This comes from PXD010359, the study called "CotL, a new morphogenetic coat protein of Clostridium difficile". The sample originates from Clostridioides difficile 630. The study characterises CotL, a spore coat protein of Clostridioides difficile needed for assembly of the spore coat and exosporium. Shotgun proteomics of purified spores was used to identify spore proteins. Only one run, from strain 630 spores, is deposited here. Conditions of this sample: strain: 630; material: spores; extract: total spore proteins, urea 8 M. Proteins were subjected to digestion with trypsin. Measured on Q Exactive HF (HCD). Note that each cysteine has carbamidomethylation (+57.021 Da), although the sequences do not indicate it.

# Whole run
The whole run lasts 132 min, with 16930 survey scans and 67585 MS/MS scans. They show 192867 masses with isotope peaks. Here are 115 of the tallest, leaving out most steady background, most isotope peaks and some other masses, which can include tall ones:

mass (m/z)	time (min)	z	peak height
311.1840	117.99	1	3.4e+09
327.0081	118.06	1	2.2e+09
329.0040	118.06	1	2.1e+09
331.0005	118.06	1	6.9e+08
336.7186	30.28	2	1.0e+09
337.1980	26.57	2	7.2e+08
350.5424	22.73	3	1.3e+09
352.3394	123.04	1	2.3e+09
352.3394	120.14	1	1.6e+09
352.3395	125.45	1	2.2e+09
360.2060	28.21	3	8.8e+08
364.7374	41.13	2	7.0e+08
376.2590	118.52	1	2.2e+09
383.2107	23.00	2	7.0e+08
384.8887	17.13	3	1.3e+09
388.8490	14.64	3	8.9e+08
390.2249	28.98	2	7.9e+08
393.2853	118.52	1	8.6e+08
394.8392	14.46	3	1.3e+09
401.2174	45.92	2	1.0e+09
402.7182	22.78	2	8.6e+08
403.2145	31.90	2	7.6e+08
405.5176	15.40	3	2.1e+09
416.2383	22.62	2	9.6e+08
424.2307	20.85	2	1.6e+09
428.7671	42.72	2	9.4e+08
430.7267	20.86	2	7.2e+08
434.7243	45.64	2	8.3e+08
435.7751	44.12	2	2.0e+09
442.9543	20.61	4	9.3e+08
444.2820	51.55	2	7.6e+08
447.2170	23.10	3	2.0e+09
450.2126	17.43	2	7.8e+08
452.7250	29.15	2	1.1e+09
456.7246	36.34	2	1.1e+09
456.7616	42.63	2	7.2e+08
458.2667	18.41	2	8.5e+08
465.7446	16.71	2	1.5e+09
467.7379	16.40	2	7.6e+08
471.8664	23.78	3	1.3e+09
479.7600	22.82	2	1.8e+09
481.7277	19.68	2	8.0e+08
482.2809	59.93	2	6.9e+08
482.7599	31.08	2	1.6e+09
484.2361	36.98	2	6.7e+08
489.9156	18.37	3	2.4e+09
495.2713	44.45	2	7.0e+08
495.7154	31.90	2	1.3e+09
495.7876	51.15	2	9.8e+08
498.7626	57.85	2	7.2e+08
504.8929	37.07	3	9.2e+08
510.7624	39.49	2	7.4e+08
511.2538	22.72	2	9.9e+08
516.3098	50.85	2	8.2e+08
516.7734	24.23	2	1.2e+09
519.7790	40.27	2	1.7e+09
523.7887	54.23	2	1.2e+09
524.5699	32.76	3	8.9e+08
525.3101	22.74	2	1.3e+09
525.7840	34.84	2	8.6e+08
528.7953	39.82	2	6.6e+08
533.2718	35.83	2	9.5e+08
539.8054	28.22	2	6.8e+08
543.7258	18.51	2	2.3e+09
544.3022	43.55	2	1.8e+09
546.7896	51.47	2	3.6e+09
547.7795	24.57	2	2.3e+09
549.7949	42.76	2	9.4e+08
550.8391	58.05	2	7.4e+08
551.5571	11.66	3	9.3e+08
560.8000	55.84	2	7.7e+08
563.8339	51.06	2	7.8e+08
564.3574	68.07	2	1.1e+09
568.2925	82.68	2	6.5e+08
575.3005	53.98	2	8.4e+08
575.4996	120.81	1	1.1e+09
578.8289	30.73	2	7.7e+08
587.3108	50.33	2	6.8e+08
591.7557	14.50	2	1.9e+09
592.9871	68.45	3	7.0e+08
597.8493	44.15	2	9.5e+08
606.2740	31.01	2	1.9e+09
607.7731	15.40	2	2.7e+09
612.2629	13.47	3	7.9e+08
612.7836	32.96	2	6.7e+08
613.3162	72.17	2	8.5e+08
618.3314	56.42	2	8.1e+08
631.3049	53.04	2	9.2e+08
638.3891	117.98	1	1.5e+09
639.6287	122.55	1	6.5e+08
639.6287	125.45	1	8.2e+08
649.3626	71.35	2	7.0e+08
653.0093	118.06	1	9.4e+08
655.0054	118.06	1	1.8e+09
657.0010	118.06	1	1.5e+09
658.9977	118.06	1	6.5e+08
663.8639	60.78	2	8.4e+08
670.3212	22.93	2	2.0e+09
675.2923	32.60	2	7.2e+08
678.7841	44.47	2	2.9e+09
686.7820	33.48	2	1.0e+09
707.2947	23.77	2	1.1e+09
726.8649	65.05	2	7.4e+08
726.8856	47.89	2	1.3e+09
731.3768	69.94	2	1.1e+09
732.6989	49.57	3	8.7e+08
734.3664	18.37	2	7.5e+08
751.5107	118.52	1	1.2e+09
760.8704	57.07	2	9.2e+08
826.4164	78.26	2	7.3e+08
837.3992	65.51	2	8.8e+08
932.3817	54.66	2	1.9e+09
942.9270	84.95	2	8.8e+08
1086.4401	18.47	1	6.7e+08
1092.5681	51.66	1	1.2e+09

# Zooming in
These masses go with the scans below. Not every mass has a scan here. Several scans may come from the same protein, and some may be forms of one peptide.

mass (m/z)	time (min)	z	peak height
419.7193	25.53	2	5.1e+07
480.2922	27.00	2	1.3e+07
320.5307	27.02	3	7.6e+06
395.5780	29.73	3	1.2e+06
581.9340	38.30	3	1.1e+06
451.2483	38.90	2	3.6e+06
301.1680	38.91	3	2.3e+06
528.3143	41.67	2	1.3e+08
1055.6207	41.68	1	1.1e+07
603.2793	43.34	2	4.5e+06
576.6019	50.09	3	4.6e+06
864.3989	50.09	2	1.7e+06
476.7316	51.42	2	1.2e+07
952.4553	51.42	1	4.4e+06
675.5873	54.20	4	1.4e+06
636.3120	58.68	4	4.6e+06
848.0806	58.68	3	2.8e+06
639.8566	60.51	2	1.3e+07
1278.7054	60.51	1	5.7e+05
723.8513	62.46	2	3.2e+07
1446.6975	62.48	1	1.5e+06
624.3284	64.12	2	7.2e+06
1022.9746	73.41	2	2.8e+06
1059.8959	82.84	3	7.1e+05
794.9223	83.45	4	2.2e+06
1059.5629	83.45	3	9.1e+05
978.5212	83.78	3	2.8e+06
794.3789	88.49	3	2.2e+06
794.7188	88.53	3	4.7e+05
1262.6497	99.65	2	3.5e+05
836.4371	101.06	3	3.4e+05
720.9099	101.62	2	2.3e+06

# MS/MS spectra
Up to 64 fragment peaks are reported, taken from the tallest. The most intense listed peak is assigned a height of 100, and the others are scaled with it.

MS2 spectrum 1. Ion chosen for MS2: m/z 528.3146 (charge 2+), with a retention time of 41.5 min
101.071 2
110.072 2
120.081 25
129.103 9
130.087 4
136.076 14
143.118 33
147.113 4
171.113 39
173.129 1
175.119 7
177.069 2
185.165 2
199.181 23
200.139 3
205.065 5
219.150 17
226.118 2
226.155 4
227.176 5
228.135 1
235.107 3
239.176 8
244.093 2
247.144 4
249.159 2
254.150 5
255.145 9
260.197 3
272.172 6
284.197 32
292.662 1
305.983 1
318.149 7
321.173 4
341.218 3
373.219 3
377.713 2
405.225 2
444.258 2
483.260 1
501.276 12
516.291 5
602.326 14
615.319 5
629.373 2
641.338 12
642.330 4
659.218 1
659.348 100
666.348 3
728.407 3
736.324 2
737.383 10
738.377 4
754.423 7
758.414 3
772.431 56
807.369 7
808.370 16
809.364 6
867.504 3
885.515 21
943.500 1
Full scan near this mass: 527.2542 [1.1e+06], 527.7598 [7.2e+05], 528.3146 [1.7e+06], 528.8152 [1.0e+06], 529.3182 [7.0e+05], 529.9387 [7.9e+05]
Fragment assignments: y1 (175.119), y2 (272.172), y3 (373.219), y4 (444.258), y5 (501.276), y6 (602.326), y7 (659.348), y8 (772.431), y9 (885.515), b2 (171.113), b3 (284.197), y2-17 (255.145), y6-18(2+) (292.662), y7-18 (641.338), y7-18(2+) (321.173), y8-18 (754.423), y8-18(2+) (377.713), y9-18 (867.504), a2 (143.118), internal II-28 (199.181), internal II (227.176)
Assignment: AVIIGTGATPR
Confidence: very strong
Protein: Thioredoxin reductase (trxB3, Q185M7)

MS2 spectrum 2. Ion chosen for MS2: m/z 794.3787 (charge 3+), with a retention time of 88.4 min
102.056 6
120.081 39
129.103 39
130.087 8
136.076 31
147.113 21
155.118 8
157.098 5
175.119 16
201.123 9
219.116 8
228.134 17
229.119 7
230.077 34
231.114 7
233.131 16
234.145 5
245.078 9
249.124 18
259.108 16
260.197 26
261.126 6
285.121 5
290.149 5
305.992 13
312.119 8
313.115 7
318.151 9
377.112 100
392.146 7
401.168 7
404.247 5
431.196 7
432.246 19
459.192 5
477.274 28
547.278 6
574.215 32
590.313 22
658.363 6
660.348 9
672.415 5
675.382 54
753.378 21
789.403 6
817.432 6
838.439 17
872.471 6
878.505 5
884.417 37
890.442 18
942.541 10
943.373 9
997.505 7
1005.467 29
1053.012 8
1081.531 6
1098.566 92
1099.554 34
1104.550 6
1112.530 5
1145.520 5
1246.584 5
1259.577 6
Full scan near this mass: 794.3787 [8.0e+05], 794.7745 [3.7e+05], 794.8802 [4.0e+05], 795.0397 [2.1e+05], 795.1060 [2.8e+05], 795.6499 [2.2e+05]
Fragment assignments: y1 (147.113), y2 (260.197), y4 (432.246), y5 (547.278), y6 (660.348), y7 (789.403), y8 (890.442), y9 (1005.467), y10 (1104.550), y19(2+) (1053.012), y1-18 (129.103), y1-17 (130.087), b2-18 (259.108), b11-18 (1259.577), a1 (102.056), a2 (249.124), internal LDGD (401.168), imm(F) (120.081)
Assignment: EFGAEMLRDN[+0.9840]IVDTELDGDIK
Confidence: moderate
Competing matches: EFGAEMLRDNIVDTELDGDIK isolated at M+1 (very weak)
The 1 Da shift has two readings: isotope or deamidation.
Protein: Thioredoxin reductase (trxB3, Q185M7)

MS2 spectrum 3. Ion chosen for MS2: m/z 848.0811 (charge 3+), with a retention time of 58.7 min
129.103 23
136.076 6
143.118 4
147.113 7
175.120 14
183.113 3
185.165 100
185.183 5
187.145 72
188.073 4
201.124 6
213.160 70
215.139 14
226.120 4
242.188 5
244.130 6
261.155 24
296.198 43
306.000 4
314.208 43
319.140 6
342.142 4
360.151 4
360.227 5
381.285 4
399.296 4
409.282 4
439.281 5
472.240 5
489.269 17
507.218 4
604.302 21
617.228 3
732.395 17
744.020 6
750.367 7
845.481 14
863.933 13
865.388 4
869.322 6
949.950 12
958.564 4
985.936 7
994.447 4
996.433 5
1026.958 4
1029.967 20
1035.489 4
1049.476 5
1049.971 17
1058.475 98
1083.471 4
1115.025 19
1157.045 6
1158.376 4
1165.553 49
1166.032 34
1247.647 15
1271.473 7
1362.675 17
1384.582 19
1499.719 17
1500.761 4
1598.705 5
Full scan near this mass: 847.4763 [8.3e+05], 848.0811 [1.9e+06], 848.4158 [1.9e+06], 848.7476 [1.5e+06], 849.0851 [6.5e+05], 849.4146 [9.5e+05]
Fragment assignments: y1 (147.113), y2 (261.155), y3 (360.227), y4 (489.269), y5 (604.302), y6 (732.395), y7 (845.481), y8 (958.564), y10 (1247.647), y11 (1362.675), y12 (1499.719), y12(2+) (750.367), y14(2+) (863.933), y16(2+) (949.950), y17(2+) (1029.967), y18(2+) (1058.475), y19(2+) (1115.025), y20(2+) (1165.553), b2 (213.160), b3 (314.208), y1-18 (129.103), y2-17 (244.130), y4-17 (472.240), y18-18(2+) (1049.476), y18-17(2+) (1049.971), y20-17(2+) (1157.045), b3-18 (296.198), b4-18 (409.282), a2 (185.165), internal VT-18 (183.113), internal TI-28 (187.145), internal VT (201.124), internal TI (215.139), internal LK (242.188)
Assignment: IVTIGCGDNLHDCEILKDEVNK
Confidence: very strong
Protein: DegV family protein (CD630_13170, Q18BH9)

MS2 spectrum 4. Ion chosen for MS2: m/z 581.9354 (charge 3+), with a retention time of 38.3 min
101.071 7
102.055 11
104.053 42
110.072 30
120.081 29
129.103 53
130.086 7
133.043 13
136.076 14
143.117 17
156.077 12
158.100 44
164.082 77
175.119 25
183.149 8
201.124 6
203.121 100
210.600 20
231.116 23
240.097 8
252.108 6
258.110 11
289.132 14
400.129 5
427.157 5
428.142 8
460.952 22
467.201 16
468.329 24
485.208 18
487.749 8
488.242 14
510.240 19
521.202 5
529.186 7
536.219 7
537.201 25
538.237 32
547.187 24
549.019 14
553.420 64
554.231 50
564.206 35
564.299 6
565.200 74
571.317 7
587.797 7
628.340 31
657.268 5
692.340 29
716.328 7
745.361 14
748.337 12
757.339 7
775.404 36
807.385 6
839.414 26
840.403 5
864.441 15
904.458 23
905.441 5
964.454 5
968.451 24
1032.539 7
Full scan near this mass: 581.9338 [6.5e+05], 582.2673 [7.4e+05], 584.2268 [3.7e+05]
Fragment assignments: y1 (175.119), y6 (692.340), y7 (839.414), y8 (968.451), y12(2+) (757.339), b2 (231.116), y5-64 (571.317), y6-64 (628.340), y8-64 (904.458), y12-18(2+) (748.337), a2 (203.121), internal GAE-18 (240.097), internal GAE (258.110), imm(Q) (101.071), imm(E) (102.055), imm(M) (104.053), imm(F) (120.081), imm(C(cam)) (133.043)
Assignment: MVEQCKEFGAEM[+15.9949]LR
Confidence: strong
Protein: Thioredoxin reductase (trxB3, Q185M7)

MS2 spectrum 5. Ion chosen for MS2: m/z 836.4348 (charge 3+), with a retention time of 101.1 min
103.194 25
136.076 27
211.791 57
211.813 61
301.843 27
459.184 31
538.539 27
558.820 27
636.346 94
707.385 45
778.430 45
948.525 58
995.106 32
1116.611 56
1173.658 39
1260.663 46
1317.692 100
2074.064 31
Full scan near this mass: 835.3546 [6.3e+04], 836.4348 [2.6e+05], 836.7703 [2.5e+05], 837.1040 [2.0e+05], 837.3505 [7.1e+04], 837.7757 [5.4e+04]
Fragment assignments: y6 (636.346), y7 (707.385), y8 (778.430), y10 (948.525), y12 (1116.611), y12(2+) (558.820), y13 (1173.658), y14 (1260.663), y15 (1317.692), imm(Y) (136.076)
Assignment: MENVYDLVIIGSGPAGLAAGLYGAR
Confidence: strong
Protein: Thioredoxin reductase (trxB3, Q185M7)

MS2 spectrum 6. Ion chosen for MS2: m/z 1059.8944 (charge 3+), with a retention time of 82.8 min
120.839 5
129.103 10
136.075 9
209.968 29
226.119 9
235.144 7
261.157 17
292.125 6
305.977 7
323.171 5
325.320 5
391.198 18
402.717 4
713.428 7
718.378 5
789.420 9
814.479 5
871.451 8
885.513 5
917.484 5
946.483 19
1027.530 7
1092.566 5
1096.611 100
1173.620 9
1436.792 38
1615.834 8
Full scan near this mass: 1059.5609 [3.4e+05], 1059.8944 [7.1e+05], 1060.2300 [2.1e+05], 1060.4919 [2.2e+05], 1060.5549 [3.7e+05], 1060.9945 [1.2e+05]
Fragment assignments: y7 (713.428), y8 (814.479), y9 (885.513), y11 (1096.611), y15 (1436.792), b15(2+) (789.420), b2-18 (226.119), imm(Y) (136.075)
Assignment: DKTGGQIVITHEIANYPGSVPNATGPSLIAR isolated at M+1
Confidence: weak
Protein: Thioredoxin reductase (trxB3, Q185M7), if the peptide is right

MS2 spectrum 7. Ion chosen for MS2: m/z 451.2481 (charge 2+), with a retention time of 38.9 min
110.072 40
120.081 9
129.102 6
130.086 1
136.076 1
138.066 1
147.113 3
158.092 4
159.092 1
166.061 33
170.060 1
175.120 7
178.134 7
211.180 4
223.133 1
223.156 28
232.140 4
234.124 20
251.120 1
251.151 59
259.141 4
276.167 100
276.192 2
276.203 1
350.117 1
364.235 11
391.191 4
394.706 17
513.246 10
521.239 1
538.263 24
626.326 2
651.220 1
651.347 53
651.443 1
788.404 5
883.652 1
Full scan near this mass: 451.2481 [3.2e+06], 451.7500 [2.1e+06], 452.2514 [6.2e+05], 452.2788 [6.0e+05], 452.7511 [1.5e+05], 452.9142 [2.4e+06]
Fragment assignments: y1 (175.120), y2 (276.167), y3 (391.191), y4 (538.263), y5 (651.347), y6 (788.404), y6(2+) (394.706), b2 (251.151), b3 (364.235), b5 (626.326), y1-17 (158.092), y2-17 (259.141), y4-17 (521.239), a2 (223.156), internal HIFD (513.246), imm(H) (110.072), imm(F) (120.081)
Assignment: IHIFDTR
Confidence: very strong
Protein: DegV family protein (CD630_13170, Q18BH9)

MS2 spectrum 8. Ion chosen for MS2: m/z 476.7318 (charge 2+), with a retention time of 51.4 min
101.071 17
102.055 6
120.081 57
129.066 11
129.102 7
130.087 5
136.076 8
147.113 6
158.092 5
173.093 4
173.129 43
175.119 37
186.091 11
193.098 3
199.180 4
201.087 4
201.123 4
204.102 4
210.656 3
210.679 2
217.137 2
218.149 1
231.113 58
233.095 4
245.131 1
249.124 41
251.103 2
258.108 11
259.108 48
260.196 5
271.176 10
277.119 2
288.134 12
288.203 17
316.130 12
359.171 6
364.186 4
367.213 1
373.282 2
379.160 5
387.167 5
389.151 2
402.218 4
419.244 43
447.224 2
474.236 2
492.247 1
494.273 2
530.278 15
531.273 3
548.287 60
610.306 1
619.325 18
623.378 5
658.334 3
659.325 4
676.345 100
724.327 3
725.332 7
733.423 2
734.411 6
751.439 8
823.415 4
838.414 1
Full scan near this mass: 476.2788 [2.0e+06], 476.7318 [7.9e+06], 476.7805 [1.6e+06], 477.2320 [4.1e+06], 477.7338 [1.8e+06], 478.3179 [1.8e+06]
Fragment assignments: y1 (175.119), y2 (288.203), y3 (419.244), y4 (548.287), y5 (619.325), y6 (676.345), y7 (823.415), b2 (277.119), y1-17 (158.092), y2-17 (271.176), y3-17 (402.218), y4-18 (530.278), y6-18 (658.334), y6-17 (659.325), b2-18 (259.108), b3-18 (316.130), b4-18 (387.167), a1 (102.055), a2 (249.124), internal GA-28 (101.071), internal GA (129.066), internal AE-28 (173.093), internal AE (201.087), internal ML-28 (217.137), internal ML (245.131), internal GAE (258.108), internal GAEM (389.151), imm(F) (120.081)
Assignment: EFGAEMLR
Confidence: very strong
Protein: Thioredoxin reductase (trxB3, Q185M7)

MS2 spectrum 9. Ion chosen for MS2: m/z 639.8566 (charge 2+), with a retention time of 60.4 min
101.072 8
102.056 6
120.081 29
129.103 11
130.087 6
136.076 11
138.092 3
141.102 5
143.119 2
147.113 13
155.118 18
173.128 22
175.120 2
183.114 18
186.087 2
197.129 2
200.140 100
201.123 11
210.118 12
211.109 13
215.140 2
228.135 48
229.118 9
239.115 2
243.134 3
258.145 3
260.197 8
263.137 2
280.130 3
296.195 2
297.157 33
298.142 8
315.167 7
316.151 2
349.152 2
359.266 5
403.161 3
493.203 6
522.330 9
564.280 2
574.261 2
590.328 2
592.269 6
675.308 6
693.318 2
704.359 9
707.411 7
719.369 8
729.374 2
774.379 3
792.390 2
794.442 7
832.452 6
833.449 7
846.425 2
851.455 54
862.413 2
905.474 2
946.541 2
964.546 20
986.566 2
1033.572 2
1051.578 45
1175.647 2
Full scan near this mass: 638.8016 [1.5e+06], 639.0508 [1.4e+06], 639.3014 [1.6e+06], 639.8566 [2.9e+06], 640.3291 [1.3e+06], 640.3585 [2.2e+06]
Fragment assignments: y1 (147.113), y2 (260.197), y3 (359.266), y4 (522.330), y6 (707.411), y7 (794.442), y8 (851.455), y9 (964.546), y10 (1051.578), b2 (228.135), b3 (315.167), y1-18 (129.103), y1-17 (130.087), y8-18 (833.449), y9-18 (946.541), y10-18 (1033.572), b2-17 (211.109), b3-18 (297.157), b3-17 (298.142), a2 (200.140), internal LS-28 (173.128), internal LS-18 (183.114), internal GQ (186.087), internal LS (201.123), internal SLG (258.145), internal YV (263.137), internal GQY (349.152), imm(Q) (101.072), imm(Y) (136.076)
Assignment: NLSLGSGQYVIK
Confidence: very strong
Protein: DegV family protein (CD630_13170, Q18BH9)

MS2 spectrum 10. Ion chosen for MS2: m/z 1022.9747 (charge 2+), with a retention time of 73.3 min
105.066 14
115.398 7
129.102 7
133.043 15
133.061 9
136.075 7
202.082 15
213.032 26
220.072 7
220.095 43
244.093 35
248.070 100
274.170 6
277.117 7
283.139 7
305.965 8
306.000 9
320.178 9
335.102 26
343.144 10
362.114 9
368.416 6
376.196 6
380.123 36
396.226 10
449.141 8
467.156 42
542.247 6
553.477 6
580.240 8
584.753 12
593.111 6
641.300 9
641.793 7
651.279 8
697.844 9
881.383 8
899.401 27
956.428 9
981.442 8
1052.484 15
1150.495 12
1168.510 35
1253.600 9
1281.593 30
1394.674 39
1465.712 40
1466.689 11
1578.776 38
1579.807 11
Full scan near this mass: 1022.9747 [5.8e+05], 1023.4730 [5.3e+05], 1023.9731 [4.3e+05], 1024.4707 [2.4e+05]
Fragment assignments: y1 (133.061), y2 (220.095), y3 (380.123), y4 (467.156), y5 (580.240), y6 (651.279), b9 (899.401), b10 (956.428), b12 (1168.510), b12(2+) (584.753), b13 (1281.593), b13(2+) (641.300), b14 (1394.674), b14(2+) (697.844), b15 (1465.712), b16 (1578.776), y2-18 (202.082), y3-18 (362.114), y4-18 (449.141), b4-18 (283.139), b5-18 (396.226), b9-18 (881.383), b12-18 (1150.495), a13 (1253.600), internal CS (248.070), internal SCS (335.102), imm(C(cam)) (133.043)
Assignment: GGVSICSHTGPDILAISCSN
Confidence: very strong
Protein: DegV family protein (CD630_13170, Q18BH9)

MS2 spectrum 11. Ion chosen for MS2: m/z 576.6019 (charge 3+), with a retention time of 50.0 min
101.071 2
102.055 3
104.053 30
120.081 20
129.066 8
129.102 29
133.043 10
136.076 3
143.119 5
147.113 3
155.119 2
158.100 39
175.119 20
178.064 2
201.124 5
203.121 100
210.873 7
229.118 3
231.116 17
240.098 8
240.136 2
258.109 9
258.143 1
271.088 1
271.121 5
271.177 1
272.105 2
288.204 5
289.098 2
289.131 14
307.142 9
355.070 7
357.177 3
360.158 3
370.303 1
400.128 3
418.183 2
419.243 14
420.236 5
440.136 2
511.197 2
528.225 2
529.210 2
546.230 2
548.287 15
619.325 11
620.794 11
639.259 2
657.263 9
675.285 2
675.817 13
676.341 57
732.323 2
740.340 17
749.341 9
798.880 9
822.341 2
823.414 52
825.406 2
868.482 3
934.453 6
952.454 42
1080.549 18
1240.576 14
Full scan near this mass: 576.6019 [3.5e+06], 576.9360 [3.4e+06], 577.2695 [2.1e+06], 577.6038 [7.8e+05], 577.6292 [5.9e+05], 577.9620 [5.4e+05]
Against scan 4, this peptide measures about 16.00 Da lighter. Recurring here: scan 4's b2 and y1. Moved by the same mass, divided by the ion's charge: scan 4's y6 to 676.341, y7 to 823.414, y8 to 952.454, y12(2+) to 749.341.
Fragment assignments: y1 (175.119), y2 (288.204), y3 (419.243), y4 (548.287), y5 (619.325), y6 (676.341), y7 (823.414), y8 (952.454), y9 (1080.549), y10 (1240.576), y10(2+) (620.794), y12(2+) (749.341), y13(2+) (798.880), b2 (231.116), b3 (360.158), y2-17 (271.177), y8-18 (934.453), y11-18(2+) (675.817), y12-18(2+) (740.340), b9-18(2+) (546.230), a2 (203.121), internal GA (129.066), internal VE-28 (201.124), internal VE (229.118), internal EQ-18 (240.098), internal KE-18 (240.136), internal EQ (258.109), internal KE (258.143), internal QC (289.098), internal CK (289.131), internal VEQ (357.177), imm(Q) (101.071), imm(E) (102.055), imm(M) (104.053), imm(F) (120.081), imm(C(cam)) (133.043)
Assignment: MVEQCKEFGAEMLR
Confidence: very strong
Protein: Thioredoxin reductase (trxB3, Q185M7)

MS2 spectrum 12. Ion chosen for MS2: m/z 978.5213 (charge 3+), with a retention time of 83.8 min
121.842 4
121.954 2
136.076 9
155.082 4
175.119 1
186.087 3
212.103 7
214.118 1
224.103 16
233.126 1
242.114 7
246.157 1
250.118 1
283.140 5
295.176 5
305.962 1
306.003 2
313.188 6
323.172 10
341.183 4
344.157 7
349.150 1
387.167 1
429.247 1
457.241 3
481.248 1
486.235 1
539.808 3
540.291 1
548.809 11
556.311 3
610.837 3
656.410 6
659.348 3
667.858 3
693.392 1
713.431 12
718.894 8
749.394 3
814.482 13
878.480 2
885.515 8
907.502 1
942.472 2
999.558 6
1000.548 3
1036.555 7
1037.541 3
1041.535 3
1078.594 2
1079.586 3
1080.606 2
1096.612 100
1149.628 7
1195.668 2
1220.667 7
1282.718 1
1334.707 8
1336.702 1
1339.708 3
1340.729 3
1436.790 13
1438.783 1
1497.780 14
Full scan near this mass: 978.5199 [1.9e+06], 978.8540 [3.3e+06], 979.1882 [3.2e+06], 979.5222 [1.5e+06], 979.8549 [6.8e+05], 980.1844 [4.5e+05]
Fragment assignments: y1 (175.119), y2 (246.157), y6 (656.410), y7 (713.431), y8 (814.482), y9 (885.515), y10 (999.558), y11 (1096.612), y11(2+) (548.809), y12 (1195.668), y13 (1282.718), y15 (1436.790), y15(2+) (718.894), b4 (344.157), b5 (457.241), b6 (556.311), b9 (907.502), b10 (1036.555), b11 (1149.628), b12 (1220.667), b12(2+) (610.837), b13 (1334.707), b13(2+) (667.858), b14 (1497.780), b14(2+) (749.394), y11-18 (1078.594), y11-17 (1079.586), y11-18(2+) (539.808), y11-17(2+) (540.291), b13-17(2+) (659.348), a5 (429.247), internal PG (155.082), internal GQ (186.087), internal PN (212.103), internal PGS-18 (224.103), internal PGS (242.114), internal PNA (283.140), internal PGSV (341.183), internal ANY (349.150), imm(Y) (136.076)
Assignment: TGGQIVITHEIANYPGSVPNATGPSLIAR
Confidence: very strong
Protein: Thioredoxin reductase (trxB3, Q185M7)

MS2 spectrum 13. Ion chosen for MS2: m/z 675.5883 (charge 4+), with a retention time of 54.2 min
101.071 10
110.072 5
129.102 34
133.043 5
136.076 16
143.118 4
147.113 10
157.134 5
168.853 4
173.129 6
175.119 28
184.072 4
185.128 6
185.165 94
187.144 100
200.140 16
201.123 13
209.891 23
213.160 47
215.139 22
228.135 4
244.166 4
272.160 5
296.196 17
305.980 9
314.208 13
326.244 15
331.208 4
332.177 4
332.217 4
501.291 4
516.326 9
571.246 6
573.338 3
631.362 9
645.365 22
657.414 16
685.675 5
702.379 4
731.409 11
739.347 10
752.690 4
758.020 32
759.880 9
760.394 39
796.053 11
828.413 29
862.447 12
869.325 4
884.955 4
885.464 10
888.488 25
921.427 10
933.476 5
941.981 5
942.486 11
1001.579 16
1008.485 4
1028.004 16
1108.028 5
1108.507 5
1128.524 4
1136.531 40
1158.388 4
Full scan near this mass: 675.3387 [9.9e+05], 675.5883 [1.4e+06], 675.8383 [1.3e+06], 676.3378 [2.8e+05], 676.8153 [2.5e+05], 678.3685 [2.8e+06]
Fragment assignments: y1 (175.119), y4 (516.326), y5 (645.365), y6 (760.394), y7 (888.488), y8 (1001.579), y8(2+) (501.291), y11(2+) (702.379), y12(2+) (759.880), y13(2+) (828.413), y14(2+) (884.955), y15(2+) (941.981), y17(2+) (1028.004), y17(3+) (685.675), y18(2+) (1108.028), y19(2+) (1136.531), y19(3+) (758.020), b2 (213.160), b3 (314.208), y15-17(2+) (933.476), b3-18 (296.196), a2 (185.165), internal VT-28 (173.129), internal TI-28 (187.144), internal NL-28 (200.140), internal VT (201.123), internal TI (215.139), internal NL (228.135), internal TIG (272.160), imm(H) (110.072), imm(C(cam)) (133.043), y14(2+) iso1 (885.464), y15(2+) iso1 (942.486)
Assignment: IVTIGCGDNLHDCEILKDEVNKR isolated at M+1
Confidence: very strong
Protein: DegV family protein (CD630_13170, Q18BH9)

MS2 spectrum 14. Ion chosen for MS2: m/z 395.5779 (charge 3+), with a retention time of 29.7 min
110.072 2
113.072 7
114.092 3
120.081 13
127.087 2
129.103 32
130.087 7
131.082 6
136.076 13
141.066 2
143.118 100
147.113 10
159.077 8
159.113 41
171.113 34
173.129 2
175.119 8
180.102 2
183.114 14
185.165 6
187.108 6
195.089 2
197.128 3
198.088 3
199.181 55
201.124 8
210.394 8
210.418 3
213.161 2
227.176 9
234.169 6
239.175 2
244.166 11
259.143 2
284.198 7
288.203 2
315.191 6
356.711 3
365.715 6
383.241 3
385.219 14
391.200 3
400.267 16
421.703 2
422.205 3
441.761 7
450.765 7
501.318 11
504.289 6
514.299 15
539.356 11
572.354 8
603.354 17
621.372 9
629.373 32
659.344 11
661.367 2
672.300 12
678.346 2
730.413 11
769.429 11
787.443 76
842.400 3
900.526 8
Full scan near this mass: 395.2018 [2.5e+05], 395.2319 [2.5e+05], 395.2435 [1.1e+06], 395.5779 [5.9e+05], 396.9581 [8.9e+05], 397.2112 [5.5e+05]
Fragment assignments: y1 (147.113), y3 (400.267), y4 (501.318), y5 (572.354), y6 (629.373), y6(2+) (315.191), y7 (730.413), y7(2+) (365.715), y8 (787.443), y9 (900.526), y9(2+) (450.765), b2 (171.113), b3 (284.198), y1-18 (129.103), y1-17 (130.087), y3-17 (383.241), y7-18(2+) (356.711), y8-18 (769.429), y8-18(2+) (385.219), y9-18(2+) (441.761), a2 (143.118), internal GT-28 (131.082), internal GT-18 (141.066), internal GT (159.077), internal VI-28 (185.165), internal II-28 (199.181), internal VI (213.161), internal II (227.176)
Assignment: AVIIGTGATPRK isolated at M+1
Confidence: very strong
Protein: Thioredoxin reductase (trxB3, Q185M7)

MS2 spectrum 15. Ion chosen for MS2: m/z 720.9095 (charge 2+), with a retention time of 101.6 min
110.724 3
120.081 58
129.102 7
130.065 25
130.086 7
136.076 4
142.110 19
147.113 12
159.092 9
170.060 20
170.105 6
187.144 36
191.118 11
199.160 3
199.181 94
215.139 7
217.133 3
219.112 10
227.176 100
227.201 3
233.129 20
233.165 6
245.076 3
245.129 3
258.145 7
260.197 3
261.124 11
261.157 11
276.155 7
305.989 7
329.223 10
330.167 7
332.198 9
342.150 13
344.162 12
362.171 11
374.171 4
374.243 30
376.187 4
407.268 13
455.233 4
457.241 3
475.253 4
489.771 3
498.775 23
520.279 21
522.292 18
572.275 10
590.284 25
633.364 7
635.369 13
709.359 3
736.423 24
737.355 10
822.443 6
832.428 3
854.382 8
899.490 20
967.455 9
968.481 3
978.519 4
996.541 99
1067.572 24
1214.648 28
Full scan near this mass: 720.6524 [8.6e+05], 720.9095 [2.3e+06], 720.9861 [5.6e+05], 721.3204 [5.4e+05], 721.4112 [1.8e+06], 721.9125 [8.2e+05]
Fragment assignments: y1 (147.113), y2 (260.197), y3 (407.268), y4 (522.292), y5 (635.369), y6 (736.423), y7 (899.490), y8 (996.541), y8(2+) (498.775), y9 (1067.572), y10 (1214.648), b2 (227.176), b3 (374.243), y1-18 (129.102), y1-17 (130.086), y8-18 (978.519), y8-18(2+) (489.771), a2 (199.181), internal TL-28 (187.144), internal FA-28 (191.118), internal TL (215.139), internal FA (219.112), internal PY-28 (233.129), internal PY (261.124), internal TLD (330.167), internal LFA (332.198), internal PYT-18 (344.162), internal PYT (362.171), internal LDF (376.187), internal PYTL (475.253), internal PYTLD (590.284), internal PYTLDF (737.355), imm(F) (120.081), imm(Y) (136.076)
Assignment: LLFAPYTLDFLK
Confidence: very strong
Protein: DegV family protein (CD630_13170, Q18BH9)

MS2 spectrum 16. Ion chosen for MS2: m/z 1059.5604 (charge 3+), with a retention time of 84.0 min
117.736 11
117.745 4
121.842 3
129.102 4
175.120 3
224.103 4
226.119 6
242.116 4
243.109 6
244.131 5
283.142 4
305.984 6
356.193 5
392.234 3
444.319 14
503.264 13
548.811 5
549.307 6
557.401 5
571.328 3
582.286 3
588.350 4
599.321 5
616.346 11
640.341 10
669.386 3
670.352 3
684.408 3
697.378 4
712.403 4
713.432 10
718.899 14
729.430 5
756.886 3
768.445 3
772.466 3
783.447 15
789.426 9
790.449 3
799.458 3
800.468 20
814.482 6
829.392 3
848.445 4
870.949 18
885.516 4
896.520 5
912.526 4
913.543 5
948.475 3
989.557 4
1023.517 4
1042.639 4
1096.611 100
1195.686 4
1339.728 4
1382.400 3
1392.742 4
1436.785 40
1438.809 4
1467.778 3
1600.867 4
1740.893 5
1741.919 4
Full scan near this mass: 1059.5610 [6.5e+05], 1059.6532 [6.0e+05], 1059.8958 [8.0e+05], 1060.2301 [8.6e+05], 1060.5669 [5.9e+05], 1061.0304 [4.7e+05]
Compared with scan 12, the neutral mass is about 243.12 Da heavier. Recurring here: that scan's y7, y8, y9, y11, y11(2+), y12, y15 and y15(2+). Shifted by that mass, divided by the ion's charge: that scan's b11 to 1392.742 (b13 here), b13(2+) to 789.426 (b15(2+) here), b14 to 1740.893 (b16 here), b14(2+) to 870.949 (b16(2+) here).
Fragment assignments: y1 (175.120), y7 (713.432), y8 (814.482), y9 (885.516), y11 (1096.611), y11(2+) (548.811), y12 (1195.686), y14 (1339.728), y15 (1436.785), y15(2+) (718.899), b2 (244.131), b9 (912.526), b12(2+) (640.341), b13 (1392.742), b15(2+) (789.426), b16 (1740.893), b16(2+) (870.949), y17-18(2+) (848.445), b2-18 (226.119), internal PGS-18 (224.103), internal PGS (242.116), internal GGQ (243.109), internal PNA (283.142), internal GGQI (356.193)
Assignment: DKTGGQIVITHEIANYPGSVPNATGPSLIAR
Confidence: strong
Protein: Thioredoxin reductase (trxB3, Q185M7)

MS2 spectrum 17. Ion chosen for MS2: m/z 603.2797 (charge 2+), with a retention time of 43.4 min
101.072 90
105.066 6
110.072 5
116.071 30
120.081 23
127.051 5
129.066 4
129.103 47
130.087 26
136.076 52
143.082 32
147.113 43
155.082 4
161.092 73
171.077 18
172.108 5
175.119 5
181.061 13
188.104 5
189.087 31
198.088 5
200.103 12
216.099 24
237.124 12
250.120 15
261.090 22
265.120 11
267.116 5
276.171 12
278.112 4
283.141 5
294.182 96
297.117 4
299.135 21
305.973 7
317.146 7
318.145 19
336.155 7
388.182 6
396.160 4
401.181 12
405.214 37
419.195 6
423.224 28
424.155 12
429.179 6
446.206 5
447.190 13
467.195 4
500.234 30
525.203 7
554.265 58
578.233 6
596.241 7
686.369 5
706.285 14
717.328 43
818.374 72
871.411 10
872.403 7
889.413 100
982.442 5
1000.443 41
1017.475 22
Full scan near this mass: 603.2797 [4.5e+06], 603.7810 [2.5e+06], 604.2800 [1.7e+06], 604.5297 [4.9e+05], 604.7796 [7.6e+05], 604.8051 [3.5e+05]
Fragment assignments: y1 (147.113), y2 (294.182), y3 (423.224), y4 (554.265), y5 (717.328), y6 (818.374), y7 (889.413), y8 (1017.475), b2 (189.087), b3 (317.146), b4 (388.182), y1-18 (129.103), y1-17 (130.087), y2-18 (276.171), y3-18 (405.214), y6-17(2+) (401.181), y7-18 (871.411), y8-17 (1000.443), y8-18(2+) (500.234), b2-18 (171.077), b3-18 (299.135), a2 (161.092), internal QA-28 (172.108), internal SQ-28 (188.104), internal SQ-18 (198.088), internal QA (200.103), internal SQ (216.099), internal TY-28 (237.124), internal ME (261.090), internal TY (265.120), internal ATY-18 (318.145), internal ATY (336.155), internal TYM (396.160), internal YME (424.155), internal ATYM (467.195), internal TYME (525.203), imm(Q) (101.072), imm(F) (120.081), imm(Y) (136.076)
Assignment: TSQATYMEFK
Confidence: very strong
Protein: DegV family protein (CD630_13170, Q18BH9)

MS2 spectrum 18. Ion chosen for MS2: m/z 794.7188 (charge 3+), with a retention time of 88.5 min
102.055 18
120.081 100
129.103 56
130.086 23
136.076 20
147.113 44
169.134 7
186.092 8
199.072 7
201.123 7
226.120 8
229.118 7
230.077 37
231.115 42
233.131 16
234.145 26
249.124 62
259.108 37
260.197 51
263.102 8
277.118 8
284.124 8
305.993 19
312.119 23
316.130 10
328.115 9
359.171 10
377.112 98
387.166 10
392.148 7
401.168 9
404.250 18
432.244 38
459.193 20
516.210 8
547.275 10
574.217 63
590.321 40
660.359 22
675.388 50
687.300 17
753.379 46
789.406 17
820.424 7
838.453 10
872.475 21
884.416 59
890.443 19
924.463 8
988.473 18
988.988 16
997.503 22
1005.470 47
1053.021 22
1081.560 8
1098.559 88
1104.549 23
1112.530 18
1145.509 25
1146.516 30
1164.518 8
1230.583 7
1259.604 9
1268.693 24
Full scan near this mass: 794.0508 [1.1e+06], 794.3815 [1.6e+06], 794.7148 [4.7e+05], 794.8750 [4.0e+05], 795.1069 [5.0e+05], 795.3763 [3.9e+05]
Fragment assignments: y1 (147.113), y2 (260.197), y4 (432.244), y5 (547.275), y6 (660.359), y7 (789.406), y8 (890.443), y9 (1005.470), y10 (1104.549), y17(2+) (988.473), b2 (277.118), y1-18 (129.103), y1-17 (130.086), b2-18 (259.108), b3-18 (316.130), b4-18 (387.166), b5-18 (516.210), b10-18 (1145.509), a1 (102.055), a2 (249.124), internal LDGD (401.168), imm(F) (120.081), b10-18 iso1 (1146.516)
Assignment: EFGAEMLRDNIVDTELDGDIK isolated at M+2
Confidence: very strong
Protein: Thioredoxin reductase (trxB3, Q185M7)

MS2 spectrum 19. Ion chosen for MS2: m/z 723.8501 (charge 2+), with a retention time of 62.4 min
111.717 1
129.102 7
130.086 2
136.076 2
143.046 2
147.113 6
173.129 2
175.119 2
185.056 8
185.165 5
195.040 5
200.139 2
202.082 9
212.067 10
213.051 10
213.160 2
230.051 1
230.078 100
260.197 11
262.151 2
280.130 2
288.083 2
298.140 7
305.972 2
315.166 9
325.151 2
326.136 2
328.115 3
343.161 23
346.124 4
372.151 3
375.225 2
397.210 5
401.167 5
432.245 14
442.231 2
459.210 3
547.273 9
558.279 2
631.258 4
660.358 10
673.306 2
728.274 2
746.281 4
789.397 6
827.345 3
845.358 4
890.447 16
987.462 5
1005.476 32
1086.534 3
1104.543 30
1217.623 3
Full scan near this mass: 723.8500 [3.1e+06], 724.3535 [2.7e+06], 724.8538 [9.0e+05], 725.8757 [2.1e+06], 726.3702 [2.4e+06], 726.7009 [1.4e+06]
Fragment assignments: y1 (147.113), y2 (260.197), y3 (375.225), y4 (432.245), y5 (547.273), y6 (660.358), y7 (789.397), y8 (890.447), y9 (1005.476), y10 (1104.543), y11 (1217.623), b2 (230.078), b3 (343.161), b4 (442.231), y1-18 (129.102), y1-17 (130.086), y9-18 (987.462), y10-18 (1086.534), b2-18 (212.067), b2-17 (213.051), b3-18 (325.151), b3-17 (326.136), a2 (202.082), a3 (315.166), internal IV-28 (185.165), internal IV (213.160), internal DGD (288.083), internal DTE-18 (328.115), internal DTE (346.124), internal LDGD (401.167), internal DTEL (459.210)
Assignment: DNIVDTELDGDIK
Confidence: very strong
Protein: Thioredoxin reductase (trxB3, Q185M7)

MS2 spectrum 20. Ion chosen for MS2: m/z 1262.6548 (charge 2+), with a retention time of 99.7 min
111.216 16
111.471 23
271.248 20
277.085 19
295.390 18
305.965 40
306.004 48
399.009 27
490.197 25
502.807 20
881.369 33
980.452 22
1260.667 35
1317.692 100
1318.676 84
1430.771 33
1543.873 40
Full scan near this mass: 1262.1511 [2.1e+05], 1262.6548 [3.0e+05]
Fragment assignments: y14 (1260.667), y15 (1317.692), y16 (1430.771), y17 (1543.873), b2 (277.085), b4 (490.197), b7 (881.369)
Assignment: M[+15.9949]ENVYDLVIIGSGPAGLAAGLYGAR isolated at M+1
Confidence: strong
Protein: Thioredoxin reductase (trxB3, Q185M7)

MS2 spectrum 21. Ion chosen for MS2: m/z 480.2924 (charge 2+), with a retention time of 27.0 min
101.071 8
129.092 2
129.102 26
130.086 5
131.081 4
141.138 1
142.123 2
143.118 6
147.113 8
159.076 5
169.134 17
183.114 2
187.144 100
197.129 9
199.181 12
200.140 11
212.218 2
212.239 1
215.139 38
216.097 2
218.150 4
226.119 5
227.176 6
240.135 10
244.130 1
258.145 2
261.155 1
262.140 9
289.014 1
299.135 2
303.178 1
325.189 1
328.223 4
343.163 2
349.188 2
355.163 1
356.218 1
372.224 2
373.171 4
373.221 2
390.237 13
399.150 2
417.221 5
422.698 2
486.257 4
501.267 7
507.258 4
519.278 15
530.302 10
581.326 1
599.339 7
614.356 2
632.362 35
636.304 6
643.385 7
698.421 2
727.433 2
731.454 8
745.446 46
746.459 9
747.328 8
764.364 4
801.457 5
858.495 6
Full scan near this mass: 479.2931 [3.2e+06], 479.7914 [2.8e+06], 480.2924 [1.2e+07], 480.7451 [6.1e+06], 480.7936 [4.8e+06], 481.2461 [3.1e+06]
Fragment assignments: y1 (147.113), y2 (262.140), y3 (390.237), y4 (519.278), y5 (632.362), y6 (745.446), b2 (215.139), b3 (328.223), y1-18 (129.102), y1-17 (130.086), y2-18 (244.130), y3-18 (372.224), y4-18 (501.267), y5-18 (614.356), y6-18 (727.433), b2-18 (197.129), a2 (187.144), internal LI-28 (199.181), internal LI (227.176), internal EK-18 (240.135), internal EK (258.145), internal EKD-18 (355.163), internal ILE (356.218), internal EKD (373.171), internal LEKD (486.257)
Assignment: TLILEKDK
Confidence: very strong
Protein: Thioredoxin reductase (trxB3, Q185M7)
Likely also present: TGGTLLNQR, 2+, precursor 480.27. Ions: b2 (159.076), b3 (216.097), y2 (303.178), y3 (417.221), y4 (530.302), y5 (643.385), y7 (801.457)

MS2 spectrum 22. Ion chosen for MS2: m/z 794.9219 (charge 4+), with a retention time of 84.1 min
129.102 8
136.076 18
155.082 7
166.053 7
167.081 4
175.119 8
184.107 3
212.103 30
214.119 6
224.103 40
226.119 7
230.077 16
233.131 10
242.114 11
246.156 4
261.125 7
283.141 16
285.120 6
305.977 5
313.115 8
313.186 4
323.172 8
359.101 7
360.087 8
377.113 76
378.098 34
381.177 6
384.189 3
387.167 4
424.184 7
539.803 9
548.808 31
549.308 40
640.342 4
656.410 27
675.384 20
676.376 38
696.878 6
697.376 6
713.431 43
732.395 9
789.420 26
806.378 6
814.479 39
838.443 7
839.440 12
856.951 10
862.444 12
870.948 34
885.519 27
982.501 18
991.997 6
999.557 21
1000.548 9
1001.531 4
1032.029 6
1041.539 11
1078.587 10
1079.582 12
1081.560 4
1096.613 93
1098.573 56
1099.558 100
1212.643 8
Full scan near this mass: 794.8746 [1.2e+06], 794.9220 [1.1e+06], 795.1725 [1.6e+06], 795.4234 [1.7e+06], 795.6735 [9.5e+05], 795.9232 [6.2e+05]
Same neutral mass as scan 16, at another charge and at about the same time. Shared peaks include that scan's b15(2+), b16(2+), y1, y7, y8, y9, y11 and y11(2+).
Fragment assignments: y1 (175.119), y2 (246.156), y6 (656.410), y7 (713.431), y8 (814.479), y9 (885.519), y10 (999.557), y11 (1096.613), y11(2+) (548.808), b12(2+) (640.342), b13(2+) (696.878), b14(2+) (732.395), b15(2+) (789.420), b16(2+) (870.948), b30(3+) (1001.531), y11-18 (1078.587), y11-17 (1079.582), y11-18(2+) (539.803), b2-18 (226.119), b4-18 (384.189), b16-17(2+) (862.444), b19-18(2+) (982.501), b20-18(2+) (1032.029), internal PG (155.082), internal PN-28 (184.107), internal PN (212.103), internal PGS-18 (224.103), internal YP-28 (233.131), internal PGS (242.114), internal YP (261.125), internal PNA (283.141), imm(Y) (136.076), y11(2+) iso1 (549.308), b13(2+) iso1 (697.376)
Assignment: DKTGGQIVITHEIANYPGSVPNATGPSLIAR
Confidence: strong
Protein: Thioredoxin reductase (trxB3, Q185M7)

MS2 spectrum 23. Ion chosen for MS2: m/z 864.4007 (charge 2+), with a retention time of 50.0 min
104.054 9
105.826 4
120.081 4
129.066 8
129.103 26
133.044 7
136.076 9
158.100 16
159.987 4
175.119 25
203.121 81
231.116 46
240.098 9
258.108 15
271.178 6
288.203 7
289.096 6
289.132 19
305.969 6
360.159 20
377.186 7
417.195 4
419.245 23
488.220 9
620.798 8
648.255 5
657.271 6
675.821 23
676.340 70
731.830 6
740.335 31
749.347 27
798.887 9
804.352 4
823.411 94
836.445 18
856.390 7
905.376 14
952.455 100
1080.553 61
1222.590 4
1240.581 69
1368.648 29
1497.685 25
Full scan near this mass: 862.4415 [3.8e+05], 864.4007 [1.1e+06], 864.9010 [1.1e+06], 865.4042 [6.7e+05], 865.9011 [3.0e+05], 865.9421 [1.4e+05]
Same neutral mass as scan 11, in a different charge state and at about the same time. Recurring here: that scan's y6, y7, y8, y9, y10, y10(2+), y12(2+) and y13(2+).
Fragment assignments: y1 (175.119), y2 (288.203), y3 (419.245), y6 (676.340), y7 (823.411), y8 (952.455), y9 (1080.553), y10 (1240.581), y10(2+) (620.798), y11 (1368.648), y12 (1497.685), y12(2+) (749.347), y13(2+) (798.887), b2 (231.116), b3 (360.159), b4 (488.220), b5 (648.255), b7 (905.376), y2-17 (271.178), y10-18 (1222.590), y11-18(2+) (675.821), y12-18(2+) (740.335), a2 (203.121), internal GA (129.066), internal EQ-18 (240.098), internal EQ (258.108), internal QC (289.096), internal CK (289.132), internal QCK (417.195), imm(M) (104.054), imm(F) (120.081), imm(C(cam)) (133.044)
Assignment: MVEQCKEFGAEMLR
Confidence: very strong
Protein: Thioredoxin reductase (trxB3, Q185M7)

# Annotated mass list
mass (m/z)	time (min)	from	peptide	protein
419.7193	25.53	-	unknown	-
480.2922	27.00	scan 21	TLILEKDK	trxB3
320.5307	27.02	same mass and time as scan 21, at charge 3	TLILEKDK	trxB3
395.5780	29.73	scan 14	AVIIGTGATPRK isolated at M+1	trxB3
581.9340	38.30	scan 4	MVEQCKEFGAEM[+15.9949]LR	trxB3
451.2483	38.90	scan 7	IHIFDTR	DegV family protein (Q18BH9)
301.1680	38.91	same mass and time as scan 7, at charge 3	IHIFDTR	DegV family protein (Q18BH9)
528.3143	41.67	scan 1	AVIIGTGATPR	trxB3
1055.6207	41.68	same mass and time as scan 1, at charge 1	AVIIGTGATPR	trxB3
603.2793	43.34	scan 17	TSQATYMEFK	DegV family protein (Q18BH9)
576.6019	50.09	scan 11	MVEQCKEFGAEMLR	trxB3
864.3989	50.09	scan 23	MVEQCKEFGAEMLR	trxB3
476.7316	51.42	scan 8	EFGAEMLR	trxB3
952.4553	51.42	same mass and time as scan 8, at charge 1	EFGAEMLR	trxB3
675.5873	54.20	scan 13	IVTIGCGDNLHDCEILKDEVNKR isolated at M+1	DegV family protein (Q18BH9)
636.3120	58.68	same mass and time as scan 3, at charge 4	IVTIGCGDNLHDCEILKDEVNK	DegV family protein (Q18BH9)
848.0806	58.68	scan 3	IVTIGCGDNLHDCEILKDEVNK	DegV family protein (Q18BH9)
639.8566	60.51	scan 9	NLSLGSGQYVIK	DegV family protein (Q18BH9)
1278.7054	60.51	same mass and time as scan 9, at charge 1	NLSLGSGQYVIK	DegV family protein (Q18BH9)
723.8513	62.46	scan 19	DNIVDTELDGDIK	trxB3
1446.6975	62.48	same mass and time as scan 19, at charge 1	DNIVDTELDGDIK	trxB3
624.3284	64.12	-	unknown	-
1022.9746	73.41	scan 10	GGVSICSHTGPDILAISCSN	DegV family protein (Q18BH9)
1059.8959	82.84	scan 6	DKTGGQIVITHEIANYPGSVPNATGPSLIAR isolated at M+1 (uncertain)	trxB3, if the peptide is right
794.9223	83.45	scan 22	DKTGGQIVITHEIANYPGSVPNATGPSLIAR	trxB3
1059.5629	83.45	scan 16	DKTGGQIVITHEIANYPGSVPNATGPSLIAR	trxB3
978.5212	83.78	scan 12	TGGQIVITHEIANYPGSVPNATGPSLIAR	trxB3
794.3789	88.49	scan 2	EFGAEMLRDN[+0.9840]IVDTELDGDIK (uncertain)	trxB3
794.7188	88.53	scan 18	EFGAEMLRDNIVDTELDGDIK isolated at M+2	trxB3
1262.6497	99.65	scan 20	M[+15.9949]ENVYDLVIIGSGPAGLAAGLYGAR isolated at M+1	trxB3
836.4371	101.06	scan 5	MENVYDLVIIGSGPAGLAAGLYGAR	trxB3
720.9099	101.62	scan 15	LLFAPYTLDFLK	DegV family protein (Q18BH9)

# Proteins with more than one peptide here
- Scans 1, 2, 4, 5, 8, 11, 12, 14, 16, 18, 19, 20, 21, 22 and 23: 10 peptides of Thioredoxin reductase (trxB3, Q185M7). These scans cover residues 1-25, 30-93 and 106-117 of its 315 residues. Scan 6 may belong here too.
- Scans 3, 7, 9, 10, 13, 15 and 17: 7 peptides of DegV family protein (CD630_13170, Q18BH9). These scans cover residues 61-70, 112-130, 157-168, 229-251 and 262-281 of its 281 residues.